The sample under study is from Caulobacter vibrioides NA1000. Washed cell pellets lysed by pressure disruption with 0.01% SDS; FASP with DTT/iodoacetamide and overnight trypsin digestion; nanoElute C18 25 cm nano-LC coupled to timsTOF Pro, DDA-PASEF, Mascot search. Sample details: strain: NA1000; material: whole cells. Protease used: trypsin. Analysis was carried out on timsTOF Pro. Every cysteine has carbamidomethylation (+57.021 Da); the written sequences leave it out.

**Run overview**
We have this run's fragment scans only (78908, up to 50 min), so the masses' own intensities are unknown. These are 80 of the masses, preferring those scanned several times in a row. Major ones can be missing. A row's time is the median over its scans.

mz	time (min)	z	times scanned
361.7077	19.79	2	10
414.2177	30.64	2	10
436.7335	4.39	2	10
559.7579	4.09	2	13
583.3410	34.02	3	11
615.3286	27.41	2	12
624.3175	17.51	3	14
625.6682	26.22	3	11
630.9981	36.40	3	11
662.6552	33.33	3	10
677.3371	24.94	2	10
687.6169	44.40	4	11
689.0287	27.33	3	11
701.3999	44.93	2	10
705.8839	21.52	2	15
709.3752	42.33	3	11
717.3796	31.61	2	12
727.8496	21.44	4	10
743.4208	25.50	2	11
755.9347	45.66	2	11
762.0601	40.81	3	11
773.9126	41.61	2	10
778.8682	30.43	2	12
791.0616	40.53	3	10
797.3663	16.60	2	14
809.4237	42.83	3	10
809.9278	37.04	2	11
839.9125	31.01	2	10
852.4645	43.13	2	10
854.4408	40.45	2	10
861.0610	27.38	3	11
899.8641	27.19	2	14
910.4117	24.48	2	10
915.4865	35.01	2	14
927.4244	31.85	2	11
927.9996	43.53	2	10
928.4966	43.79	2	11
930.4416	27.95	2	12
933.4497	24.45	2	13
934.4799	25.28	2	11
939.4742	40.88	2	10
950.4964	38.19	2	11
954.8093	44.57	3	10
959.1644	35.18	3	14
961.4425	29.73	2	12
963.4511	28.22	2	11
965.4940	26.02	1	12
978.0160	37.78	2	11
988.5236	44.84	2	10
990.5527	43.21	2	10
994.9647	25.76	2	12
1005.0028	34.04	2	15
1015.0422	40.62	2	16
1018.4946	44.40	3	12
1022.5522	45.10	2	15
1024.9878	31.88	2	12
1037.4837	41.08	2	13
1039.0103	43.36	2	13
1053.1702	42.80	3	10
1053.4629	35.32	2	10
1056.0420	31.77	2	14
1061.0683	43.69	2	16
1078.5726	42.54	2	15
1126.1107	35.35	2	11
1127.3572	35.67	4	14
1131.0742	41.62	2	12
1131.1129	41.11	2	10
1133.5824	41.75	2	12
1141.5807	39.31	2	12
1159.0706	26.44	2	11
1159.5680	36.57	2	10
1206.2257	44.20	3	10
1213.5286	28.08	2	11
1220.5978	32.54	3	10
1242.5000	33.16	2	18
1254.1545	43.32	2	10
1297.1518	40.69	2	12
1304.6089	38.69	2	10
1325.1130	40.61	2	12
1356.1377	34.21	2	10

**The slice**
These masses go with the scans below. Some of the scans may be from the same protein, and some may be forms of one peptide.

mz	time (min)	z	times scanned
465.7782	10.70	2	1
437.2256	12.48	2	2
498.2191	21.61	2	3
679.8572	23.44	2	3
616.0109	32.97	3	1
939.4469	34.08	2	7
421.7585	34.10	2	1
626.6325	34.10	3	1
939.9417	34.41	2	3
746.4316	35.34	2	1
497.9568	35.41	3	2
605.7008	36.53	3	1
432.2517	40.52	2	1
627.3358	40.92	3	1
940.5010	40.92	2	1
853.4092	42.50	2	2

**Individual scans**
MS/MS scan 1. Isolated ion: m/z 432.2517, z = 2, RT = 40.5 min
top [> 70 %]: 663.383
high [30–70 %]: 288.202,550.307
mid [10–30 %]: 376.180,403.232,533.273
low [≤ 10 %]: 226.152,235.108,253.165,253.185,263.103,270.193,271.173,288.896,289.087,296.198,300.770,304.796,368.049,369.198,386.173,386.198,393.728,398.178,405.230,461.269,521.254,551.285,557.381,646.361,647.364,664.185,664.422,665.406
Putative peptide: SLLFDLR - 99%
From: Undecaprenyl-phosphate beta-N-acetyl-D-fucosaminephosphotransferase (CCNA_01553, A0A0H3C8D9)
What each peak is: 288.202 -> y2, 403.232 -> y3, 550.307 -> y4, 663.383 -> y5, 461.269 -> b4, 270.193 -> y2-H2O, 271.173 -> y2-NH3, 386.198 -> y3-NH3, 533.273 -> y4-NH3, 646.361 -> y5-NH3, 296.198 -> b3-H2O, 235.108 -> int(FD-CO), 263.103 -> int(FD)

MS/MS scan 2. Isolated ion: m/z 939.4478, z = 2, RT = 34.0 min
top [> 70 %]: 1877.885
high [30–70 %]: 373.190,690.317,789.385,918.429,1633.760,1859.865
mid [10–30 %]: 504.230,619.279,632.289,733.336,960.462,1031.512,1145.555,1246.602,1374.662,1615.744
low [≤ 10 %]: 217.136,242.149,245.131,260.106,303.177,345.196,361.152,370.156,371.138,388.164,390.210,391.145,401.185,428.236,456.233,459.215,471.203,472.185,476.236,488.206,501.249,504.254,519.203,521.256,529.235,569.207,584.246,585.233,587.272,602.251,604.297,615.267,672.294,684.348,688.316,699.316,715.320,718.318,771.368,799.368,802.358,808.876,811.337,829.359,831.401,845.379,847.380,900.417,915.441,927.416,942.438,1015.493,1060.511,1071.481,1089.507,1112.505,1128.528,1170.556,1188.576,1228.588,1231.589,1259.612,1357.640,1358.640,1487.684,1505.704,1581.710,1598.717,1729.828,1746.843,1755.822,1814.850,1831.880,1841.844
Putative peptide: MIQMQTNLEVADNSGAR - 99%
From: Large ribosomal subunit protein uL14 (rplN, B8H4E4)
What each peak is: 303.177 -> y3, 390.210 -> y4, 504.254 -> y5, 619.279 -> y6, 690.317 -> y7, 789.385 -> y8, 918.429 -> y9, 1031.512 -> y10, 1145.555 -> y11, 1246.602 -> y12, 1505.704 -> y14, 1633.760 -> y15, 1746.843 -> y16, 245.131 -> b2, 373.190 -> b3, 504.230 -> b4, 632.289 -> b5, 733.336 -> b6, 847.380 -> b7, 960.462 -> b8, 1089.507 -> b9, 1188.576 -> b10, 1259.612 -> b11, 602.251 -> y6-NH3, 771.368 -> y8-H2O, 900.417 -> y9-H2O, 1128.528 -> y11-NH3, 1228.588 -> y12-H2O, 1357.640 -> y13-NH3, 1487.684 -> y14-H2O, 1615.744 -> y15-H2O, 808.876 -> y15-NH3^2, 1729.828 -> y16-NH3, 615.267 -> b5-NH3, 715.320 -> b6-H2O, 1170.556 -> b10-H2O, 217.136 -> a2, 345.196 -> a3, 476.236 -> a4, 604.297 -> a5, 1877.885 -> precursor, 242.149 -> int(IQ), 260.106 -> int(QM), 361.152 -> int(MQT), 388.164 -> int(QMQ), 501.249 -> int(IQMQ)

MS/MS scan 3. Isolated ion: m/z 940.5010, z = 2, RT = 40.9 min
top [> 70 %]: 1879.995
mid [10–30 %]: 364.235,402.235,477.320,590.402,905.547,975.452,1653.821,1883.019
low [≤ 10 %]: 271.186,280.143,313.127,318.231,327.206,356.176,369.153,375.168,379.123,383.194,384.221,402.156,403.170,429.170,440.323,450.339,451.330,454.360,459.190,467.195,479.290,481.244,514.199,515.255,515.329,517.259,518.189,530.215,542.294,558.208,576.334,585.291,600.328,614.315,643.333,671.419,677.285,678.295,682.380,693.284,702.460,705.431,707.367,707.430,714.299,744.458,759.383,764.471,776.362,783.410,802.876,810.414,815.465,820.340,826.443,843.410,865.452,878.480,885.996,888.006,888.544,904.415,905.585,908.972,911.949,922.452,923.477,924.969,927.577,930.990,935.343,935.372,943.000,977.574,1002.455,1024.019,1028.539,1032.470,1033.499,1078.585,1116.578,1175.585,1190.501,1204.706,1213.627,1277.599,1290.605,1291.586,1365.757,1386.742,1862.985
Putative peptide: LLHLLDSLAQVCDPGTK - 99%
From: Pilus assembly protein CpaE (CA606_00480, A0A290MGK5)
What each peak is: 402.235 -> y4, 517.259 -> y5, 677.285 -> y6, 776.362 -> y7, 904.415 -> y8, 975.452 -> y9, 1175.585 -> y11, 1290.605 -> y12, 1653.821 -> y15, 364.235 -> b3, 477.320 -> b4, 590.402 -> b5, 705.431 -> b6, 905.547 -> b8, 682.380 -> b12^2, 384.221 -> y4-H2O, 1879.995 -> precursor

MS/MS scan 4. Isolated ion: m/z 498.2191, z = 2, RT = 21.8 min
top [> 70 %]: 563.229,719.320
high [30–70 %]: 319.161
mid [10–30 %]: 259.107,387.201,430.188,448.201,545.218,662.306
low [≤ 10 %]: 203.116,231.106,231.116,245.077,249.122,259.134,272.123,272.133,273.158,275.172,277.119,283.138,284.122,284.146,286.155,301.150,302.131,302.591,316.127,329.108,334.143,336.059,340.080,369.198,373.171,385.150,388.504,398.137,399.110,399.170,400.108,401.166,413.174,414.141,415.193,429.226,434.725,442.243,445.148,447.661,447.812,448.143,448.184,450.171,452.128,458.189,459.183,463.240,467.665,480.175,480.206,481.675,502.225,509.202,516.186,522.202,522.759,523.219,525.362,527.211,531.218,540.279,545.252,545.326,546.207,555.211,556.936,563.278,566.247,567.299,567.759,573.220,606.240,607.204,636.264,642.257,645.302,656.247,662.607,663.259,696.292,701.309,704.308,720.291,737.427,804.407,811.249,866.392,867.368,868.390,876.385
Putative peptide: none found

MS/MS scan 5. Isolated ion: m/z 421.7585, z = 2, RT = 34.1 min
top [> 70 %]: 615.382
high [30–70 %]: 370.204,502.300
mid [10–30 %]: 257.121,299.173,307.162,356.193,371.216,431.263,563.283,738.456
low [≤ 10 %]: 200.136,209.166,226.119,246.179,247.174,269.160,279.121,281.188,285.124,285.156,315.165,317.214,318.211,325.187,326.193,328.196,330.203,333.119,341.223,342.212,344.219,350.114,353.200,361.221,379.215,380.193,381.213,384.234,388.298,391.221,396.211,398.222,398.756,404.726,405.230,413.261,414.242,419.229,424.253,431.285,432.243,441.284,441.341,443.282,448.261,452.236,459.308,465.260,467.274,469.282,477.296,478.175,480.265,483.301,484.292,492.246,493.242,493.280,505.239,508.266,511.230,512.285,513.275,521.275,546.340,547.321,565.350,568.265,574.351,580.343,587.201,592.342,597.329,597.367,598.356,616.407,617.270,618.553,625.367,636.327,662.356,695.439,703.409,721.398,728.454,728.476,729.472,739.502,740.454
Putative peptide: unassigned

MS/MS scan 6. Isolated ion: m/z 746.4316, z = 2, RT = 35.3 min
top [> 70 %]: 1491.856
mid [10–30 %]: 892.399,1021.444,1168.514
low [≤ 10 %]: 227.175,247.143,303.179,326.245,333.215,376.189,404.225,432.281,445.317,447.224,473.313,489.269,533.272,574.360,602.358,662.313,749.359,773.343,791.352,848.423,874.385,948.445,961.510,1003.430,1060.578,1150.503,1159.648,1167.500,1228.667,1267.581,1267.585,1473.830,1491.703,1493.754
Putative peptide: RYASVGDVIVVSVK - 90%
From: Large ribosomal subunit protein uL14 (rplN, B8H4E4)
What each peak is: 333.215 -> y3, 432.281 -> y4, 749.359 -> b7, 848.423 -> b8, 961.510 -> b9, 1060.578 -> b10, 1159.648 -> b11, 1228.667 -> b12-H2O, 1491.856 -> precursor
Likely co-fragmented peptide: LIVFETEEETGAR, charge 2, m/z 747.38; its peaks: 227.175 -> b2, 303.179 -> y3, 326.245 -> b3, 404.225 -> y4, 473.313 -> b4, 533.272 -> y5, 602.358 -> b5, 662.313 -> y6, 791.352 -> y7, 892.399 -> y8, 1021.444 -> y9, 1168.514 -> y10, 1267.581 -> y11

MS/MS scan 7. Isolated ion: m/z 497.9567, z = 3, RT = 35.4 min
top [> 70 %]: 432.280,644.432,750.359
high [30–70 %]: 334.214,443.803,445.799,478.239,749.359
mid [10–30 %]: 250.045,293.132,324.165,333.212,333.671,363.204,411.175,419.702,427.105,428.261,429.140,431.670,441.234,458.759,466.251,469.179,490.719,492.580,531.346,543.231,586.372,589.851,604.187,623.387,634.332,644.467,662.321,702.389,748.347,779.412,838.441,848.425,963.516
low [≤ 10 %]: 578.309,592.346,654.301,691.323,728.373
The same neutral mass as scan 6, in a different charge state and at about the same time. Recurring here: scan 6's b7, b8, y3 and y4.
Putative peptide: RYASVGDVIVVSVK - 99%
From: Large ribosomal subunit protein uL14 (rplN, B8H4E4)
What each peak is: 333.212 -> y3, 432.280 -> y4, 531.346 -> y5, 644.432 -> y6, 478.239 -> b4, 634.332 -> b6, 749.359 -> b7, 848.425 -> b8

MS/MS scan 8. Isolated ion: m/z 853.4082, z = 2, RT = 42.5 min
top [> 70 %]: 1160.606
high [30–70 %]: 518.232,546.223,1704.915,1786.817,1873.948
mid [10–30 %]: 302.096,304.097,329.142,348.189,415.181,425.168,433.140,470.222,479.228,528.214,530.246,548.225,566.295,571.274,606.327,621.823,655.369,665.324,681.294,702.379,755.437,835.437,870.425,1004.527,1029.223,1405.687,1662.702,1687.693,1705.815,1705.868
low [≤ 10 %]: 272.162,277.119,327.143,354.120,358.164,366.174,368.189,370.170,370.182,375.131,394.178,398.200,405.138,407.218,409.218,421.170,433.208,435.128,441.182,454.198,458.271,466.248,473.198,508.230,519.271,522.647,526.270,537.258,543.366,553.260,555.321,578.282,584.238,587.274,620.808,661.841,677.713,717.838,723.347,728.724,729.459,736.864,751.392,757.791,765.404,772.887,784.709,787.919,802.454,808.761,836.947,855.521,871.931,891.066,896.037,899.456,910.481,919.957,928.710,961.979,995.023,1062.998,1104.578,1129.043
Putative peptide: MGDELPLDAVSVMSGGK - 90%
From: Aryl-alcohol dehydrogenase (CCNA_02479, A0A0H3C967)
What each peak is: 348.189 -> y4, 479.228 -> y5, 665.324 -> y7, 835.437 -> y9, 1160.606 -> y12, 304.097 -> b3, 433.140 -> b4, 546.223 -> b5, 409.218 -> y9-H2O^2, 528.214 -> b5-H2O, 518.232 -> a5, 1705.815 -> precursor, 358.164 -> int(DEL), 415.181 -> int(GDEL)

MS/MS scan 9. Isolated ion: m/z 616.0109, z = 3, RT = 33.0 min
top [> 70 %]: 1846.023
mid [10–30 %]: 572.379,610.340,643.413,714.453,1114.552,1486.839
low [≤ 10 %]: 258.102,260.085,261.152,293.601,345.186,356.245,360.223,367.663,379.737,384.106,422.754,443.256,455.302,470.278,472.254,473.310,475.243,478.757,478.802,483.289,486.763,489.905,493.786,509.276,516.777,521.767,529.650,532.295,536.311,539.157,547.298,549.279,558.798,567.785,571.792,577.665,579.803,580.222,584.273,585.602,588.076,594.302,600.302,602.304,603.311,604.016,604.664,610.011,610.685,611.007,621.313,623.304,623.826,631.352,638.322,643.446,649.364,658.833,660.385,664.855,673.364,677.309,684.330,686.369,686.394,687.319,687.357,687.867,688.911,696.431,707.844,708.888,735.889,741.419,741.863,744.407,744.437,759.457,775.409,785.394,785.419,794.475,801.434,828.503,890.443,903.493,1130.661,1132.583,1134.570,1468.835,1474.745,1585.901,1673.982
Putative peptide: DGSVIRFDKNAAVIVNK - 99%
From: Large ribosomal subunit protein uL14 (rplN, B8H4E4)
What each peak is: 261.152 -> y2, 360.223 -> y3, 473.310 -> y4, 572.379 -> y5, 643.413 -> y6, 714.453 -> y7, 828.503 -> y8, 478.802 -> y9^2, 536.311 -> y10^2, 744.437 -> y13^2, 529.650 -> y14^3, 1673.982 -> y15, 577.665 -> y16^3, 260.085 -> b3, 775.409 -> b7, 890.443 -> b8, 1132.583 -> b10, 602.304 -> b11^2, 687.357 -> b13^2, 1585.901 -> b15, 470.278 -> y9-NH3^2, 1114.552 -> b10-H2O, 610.011 -> precursor-H2O^3, 610.340 -> precursor-NH3^3, 1846.023 -> precursor, 547.298 -> int(RFDK)

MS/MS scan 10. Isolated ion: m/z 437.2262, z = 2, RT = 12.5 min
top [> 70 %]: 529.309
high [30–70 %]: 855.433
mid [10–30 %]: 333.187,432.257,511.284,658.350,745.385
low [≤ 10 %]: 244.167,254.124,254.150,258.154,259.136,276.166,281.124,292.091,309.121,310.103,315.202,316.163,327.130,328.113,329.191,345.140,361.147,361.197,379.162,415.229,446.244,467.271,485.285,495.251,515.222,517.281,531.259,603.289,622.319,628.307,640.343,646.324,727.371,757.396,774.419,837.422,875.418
Putative peptide: QSEPVGTR - 99%
From: Large ribosomal subunit protein uL14 (rplN, B8H4E4)
What each peak is: 276.166 -> y2, 333.187 -> y3, 432.257 -> y4, 529.309 -> y5, 658.350 -> y6, 745.385 -> y7, 345.140 -> b3, 258.154 -> y2-H2O, 259.136 -> y2-NH3, 316.163 -> y3-NH3, 415.229 -> y4-NH3, 640.343 -> y6-H2O, 727.371 -> y7-H2O, 327.130 -> b3-H2O, 328.113 -> b3-NH3, 254.150 -> int(PVG)
Likely co-fragmented peptide: VKEAMAPK, charge 2, m/z 437.25; its peaks: 244.167 -> y2, 315.202 -> y3, 446.244 -> y4, 517.281 -> y5, 646.324 -> y6, 774.419 -> y7

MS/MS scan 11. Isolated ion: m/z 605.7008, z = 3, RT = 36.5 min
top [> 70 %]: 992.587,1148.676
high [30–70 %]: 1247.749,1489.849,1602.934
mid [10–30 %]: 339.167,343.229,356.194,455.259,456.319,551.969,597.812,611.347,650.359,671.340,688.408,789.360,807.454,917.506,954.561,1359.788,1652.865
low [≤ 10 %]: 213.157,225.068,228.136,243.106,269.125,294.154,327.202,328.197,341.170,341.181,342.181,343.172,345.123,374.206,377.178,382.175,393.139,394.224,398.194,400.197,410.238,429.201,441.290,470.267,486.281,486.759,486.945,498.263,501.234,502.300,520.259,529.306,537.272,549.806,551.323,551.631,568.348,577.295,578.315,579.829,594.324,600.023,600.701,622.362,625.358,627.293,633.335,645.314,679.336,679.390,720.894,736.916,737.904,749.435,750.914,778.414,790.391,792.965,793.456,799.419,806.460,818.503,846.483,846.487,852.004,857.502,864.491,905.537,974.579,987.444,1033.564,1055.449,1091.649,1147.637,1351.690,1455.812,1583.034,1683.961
Putative peptide: LVLNQVGVPGRPEIPVK - 99%
From: Pilus assembly protein CpaE (CA606_00480, A0A290MGK5)
What each peak is: 343.229 -> y3, 456.319 -> y4, 992.587 -> y9, 1091.649 -> y10, 1148.676 -> y11, 1247.749 -> y12, 688.408 -> y13^2, 1489.849 -> y14, 1602.934 -> y15, 213.157 -> b2, 568.348 -> b5, 1359.788 -> b13, 974.579 -> y9-H2O, 736.916 -> y14-NH3^2, 792.965 -> y15-H2O^2, 793.456 -> y15-NH3^2, 551.323 -> b5-NH3, 1455.812 -> b14-NH3, 600.023 -> precursor-NH3^3, 228.136 -> int(LN), 327.202 -> int(VLN), 356.194 -> int(LNQ), 455.259 -> int(VLNQ), 650.359 -> int(PGRPEI)

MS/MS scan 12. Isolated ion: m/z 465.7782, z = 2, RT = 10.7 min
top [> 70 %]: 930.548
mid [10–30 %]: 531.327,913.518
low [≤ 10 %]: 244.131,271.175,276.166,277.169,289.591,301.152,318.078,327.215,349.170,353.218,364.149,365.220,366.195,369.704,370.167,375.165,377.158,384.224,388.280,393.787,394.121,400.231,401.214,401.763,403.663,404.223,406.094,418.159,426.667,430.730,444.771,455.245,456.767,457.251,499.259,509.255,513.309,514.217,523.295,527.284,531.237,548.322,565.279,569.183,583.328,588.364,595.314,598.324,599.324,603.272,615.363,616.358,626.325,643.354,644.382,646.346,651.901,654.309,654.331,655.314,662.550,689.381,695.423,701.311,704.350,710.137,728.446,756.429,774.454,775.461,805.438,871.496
Putative peptide: RKDGSVIR - 90%
From: Large ribosomal subunit protein uL14 (rplN, B8H4E4)
What each peak is: 531.327 -> y5, 646.346 -> y6, 774.454 -> y7, 400.231 -> b3, 457.251 -> b4, 643.354 -> b6, 756.429 -> b7, 271.175 -> y2-NH3, 513.309 -> y5-H2O, 626.325 -> b6-NH3, 728.446 -> a7, 456.767 -> precursor-H2O^2, 930.548 -> precursor

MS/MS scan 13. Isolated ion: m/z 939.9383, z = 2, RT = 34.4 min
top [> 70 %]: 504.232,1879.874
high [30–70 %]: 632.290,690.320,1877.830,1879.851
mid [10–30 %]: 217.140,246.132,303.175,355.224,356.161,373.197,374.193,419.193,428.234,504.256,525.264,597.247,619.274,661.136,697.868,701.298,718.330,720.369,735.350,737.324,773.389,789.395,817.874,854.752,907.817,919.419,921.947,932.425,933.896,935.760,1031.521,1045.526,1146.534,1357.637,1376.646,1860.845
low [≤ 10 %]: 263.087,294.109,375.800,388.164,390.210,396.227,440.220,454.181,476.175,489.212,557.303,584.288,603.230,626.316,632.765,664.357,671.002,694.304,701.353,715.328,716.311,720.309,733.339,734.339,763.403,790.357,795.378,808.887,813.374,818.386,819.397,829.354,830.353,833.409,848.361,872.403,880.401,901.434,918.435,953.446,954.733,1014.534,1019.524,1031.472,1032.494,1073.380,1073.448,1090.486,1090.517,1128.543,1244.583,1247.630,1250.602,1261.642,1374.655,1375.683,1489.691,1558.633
Compared with scan 2, the neutral mass is about 0.98 Da heavier. Recurring here: that scan's y3, y4, y5, y6, y7, y8, y9 and y10. Shifted by that mass: that scan's b7 to 848.361, b9 to 1090.486, y11 to 1146.534.
Putative peptide: MIQMQTN[Deamidated]LEVADNSGAR - 99%
From: Large ribosomal subunit protein uL14 (rplN, B8H4E4)
What each peak is: 303.175 -> y3, 390.210 -> y4, 504.256 -> y5, 619.274 -> y6, 690.320 -> y7, 789.395 -> y8, 918.435 -> y9, 1031.521 -> y10, 1146.534 -> y11, 817.874 -> y15^2, 373.197 -> b3, 504.232 -> b4, 632.290 -> b5, 733.339 -> b6, 848.361 -> b7, 1090.486 -> b9, 1489.691 -> b13, 1128.543 -> y11-H2O, 356.161 -> b3-NH3, 715.328 -> b6-H2O, 716.311 -> b6-NH3, 830.353 -> b7-H2O, 1073.448 -> b9-NH3, 1357.637 -> b12-H2O, 217.140 -> a2, 388.164 -> int(QMQ), 489.212 -> int(QMQT)

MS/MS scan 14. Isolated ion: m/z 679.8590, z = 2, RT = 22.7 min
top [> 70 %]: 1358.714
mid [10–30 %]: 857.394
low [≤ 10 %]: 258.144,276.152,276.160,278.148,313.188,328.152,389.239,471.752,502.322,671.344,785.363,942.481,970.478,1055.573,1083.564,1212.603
Putative peptide: CARPETAALIEK - 90%
From: Pilus assembly protein CpaE (CA606_00480, A0A290MGK5)
What each peak is: 276.152 -> y2, 389.239 -> y3, 502.322 -> y4, 857.394 -> b8, 970.478 -> b9, 1083.564 -> b10, 1212.603 -> b11, 258.144 -> y2-H2O, 942.481 -> a9, 1055.573 -> a10, 671.344 -> precursor-NH3^2, 1358.714 -> precursor, 328.152 -> int(PET)

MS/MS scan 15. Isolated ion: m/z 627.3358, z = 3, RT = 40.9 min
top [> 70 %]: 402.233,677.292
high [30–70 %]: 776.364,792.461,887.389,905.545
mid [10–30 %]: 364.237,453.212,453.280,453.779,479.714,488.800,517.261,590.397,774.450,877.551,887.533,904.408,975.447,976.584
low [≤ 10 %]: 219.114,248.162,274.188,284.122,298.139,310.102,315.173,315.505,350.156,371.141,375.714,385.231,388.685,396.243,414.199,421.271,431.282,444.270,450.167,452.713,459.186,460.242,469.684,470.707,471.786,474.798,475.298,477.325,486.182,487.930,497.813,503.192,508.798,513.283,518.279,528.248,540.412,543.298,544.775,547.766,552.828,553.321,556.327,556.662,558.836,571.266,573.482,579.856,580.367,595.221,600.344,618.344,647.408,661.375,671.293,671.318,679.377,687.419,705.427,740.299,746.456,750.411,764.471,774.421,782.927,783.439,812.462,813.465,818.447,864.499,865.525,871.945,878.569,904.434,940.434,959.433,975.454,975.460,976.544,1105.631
The same neutral mass as scan 3, in a different charge state and at about the same time. Recurring here: scan 3's b6, b8, y4, y5, y6, y7, y8 and y9.
Putative peptide: LLHLLDSLAQVCDPGTK - 99%
From: Pilus assembly protein CpaE (CA606_00480, A0A290MGK5)
What each peak is: 248.162 -> y2, 402.233 -> y4, 517.261 -> y5, 677.292 -> y6, 776.364 -> y7, 388.685 -> y7^2, 904.408 -> y8, 452.713 -> y8^2, 975.454 -> y9, 544.775 -> y10^2, 364.237 -> b3, 477.325 -> b4, 590.397 -> b5, 705.427 -> b6, 792.461 -> b7, 905.545 -> b8, 453.280 -> b8^2, 976.584 -> b9, 488.800 -> b9^2, 552.828 -> b10^2, 887.389 -> y8-NH3, 479.714 -> y9-NH3^2, 687.419 -> b6-H2O, 774.450 -> b7-H2O, 887.533 -> b8-H2O, 444.270 -> b8-H2O^2, 764.471 -> a7, 877.551 -> a8, 503.192 -> int(QVCD)

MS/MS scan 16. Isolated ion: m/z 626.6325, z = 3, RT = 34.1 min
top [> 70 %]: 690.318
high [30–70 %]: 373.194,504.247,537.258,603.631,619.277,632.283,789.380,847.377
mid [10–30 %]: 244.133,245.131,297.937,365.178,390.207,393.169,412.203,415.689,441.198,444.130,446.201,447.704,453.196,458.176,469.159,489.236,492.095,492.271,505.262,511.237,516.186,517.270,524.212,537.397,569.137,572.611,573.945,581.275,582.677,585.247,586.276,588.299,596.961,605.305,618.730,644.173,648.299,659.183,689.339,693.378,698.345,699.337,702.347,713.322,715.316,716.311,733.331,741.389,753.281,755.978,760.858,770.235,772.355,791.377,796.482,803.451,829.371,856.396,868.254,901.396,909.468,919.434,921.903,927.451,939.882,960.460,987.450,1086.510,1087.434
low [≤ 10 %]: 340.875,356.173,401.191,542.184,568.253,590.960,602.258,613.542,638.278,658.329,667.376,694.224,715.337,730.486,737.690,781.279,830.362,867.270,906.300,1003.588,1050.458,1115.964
Same neutral mass as scan 2, in a different charge state and at about the same time. Recurring here: that scan's b6, b7, b8, y4, y5, y6, y7 and y8.
Putative peptide: MIQMQTNLEVADNSGAR - 99%
From: Large ribosomal subunit protein uL14 (rplN, B8H4E4)
What each peak is: 390.207 -> y4, 504.247 -> y5, 619.277 -> y6, 690.318 -> y7, 789.380 -> y8, 245.131 -> b2, 373.194 -> b3, 632.283 -> b5, 733.331 -> b6, 847.377 -> b7, 960.460 -> b8, 602.258 -> y6-NH3, 772.355 -> y8-NH3, 901.396 -> y9-NH3, 715.337 -> b6-H2O, 716.311 -> b6-NH3, 829.371 -> b7-H2O, 830.362 -> b7-NH3

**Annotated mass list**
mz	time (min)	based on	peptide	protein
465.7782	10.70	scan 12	RKDGSVIR	rplN
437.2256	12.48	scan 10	QSEPVGTR	rplN
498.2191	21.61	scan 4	not assigned	-
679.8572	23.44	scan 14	CARPETAALIEK	Pilus assembly protein CpaE (A0A290MGK5)
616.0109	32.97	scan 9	DGSVIRFDKNAAVIVNK	rplN
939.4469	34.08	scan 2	MIQMQTNLEVADNSGAR	rplN
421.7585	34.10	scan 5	not assigned	-
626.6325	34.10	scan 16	MIQMQTNLEVADNSGAR	rplN
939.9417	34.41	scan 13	MIQMQTN[Deamidated]LEVADNSGAR	rplN
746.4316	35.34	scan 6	RYASVGDVIVVSVK	rplN
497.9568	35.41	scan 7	RYASVGDVIVVSVK	rplN
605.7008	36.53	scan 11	LVLNQVGVPGRPEIPVK	Pilus assembly protein CpaE (A0A290MGK5)
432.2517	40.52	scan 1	SLLFDLR	Undecaprenyl-phosphate beta-N-acetyl-D-fucosaminephosphotransferase (A0A0H3C8D9)
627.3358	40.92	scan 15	LLHLLDSLAQVCDPGTK	Pilus assembly protein CpaE (A0A290MGK5)
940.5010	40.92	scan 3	LLHLLDSLAQVCDPGTK	Pilus assembly protein CpaE (A0A290MGK5)
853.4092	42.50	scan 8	MGDELPLDAVSVMSGGK	Aryl-alcohol dehydrogenase (A0A0H3C967)

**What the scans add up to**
- Scans 2, 6, 7, 9, 10, 12, 13 and 16: 5 peptides of Large ribosomal subunit protein uL14 (rplN, B8H4E4). These scans cover residues 1-17, 31-44 and 71-97 of its 122 residues.
- Scans 3, 11, 14 and 15: 3 peptides of Pilus assembly protein CpaE (CA606_00480, A0A290MGK5). These scans cover residues 133-144, 190-206 and 429-445 of its 517 residues.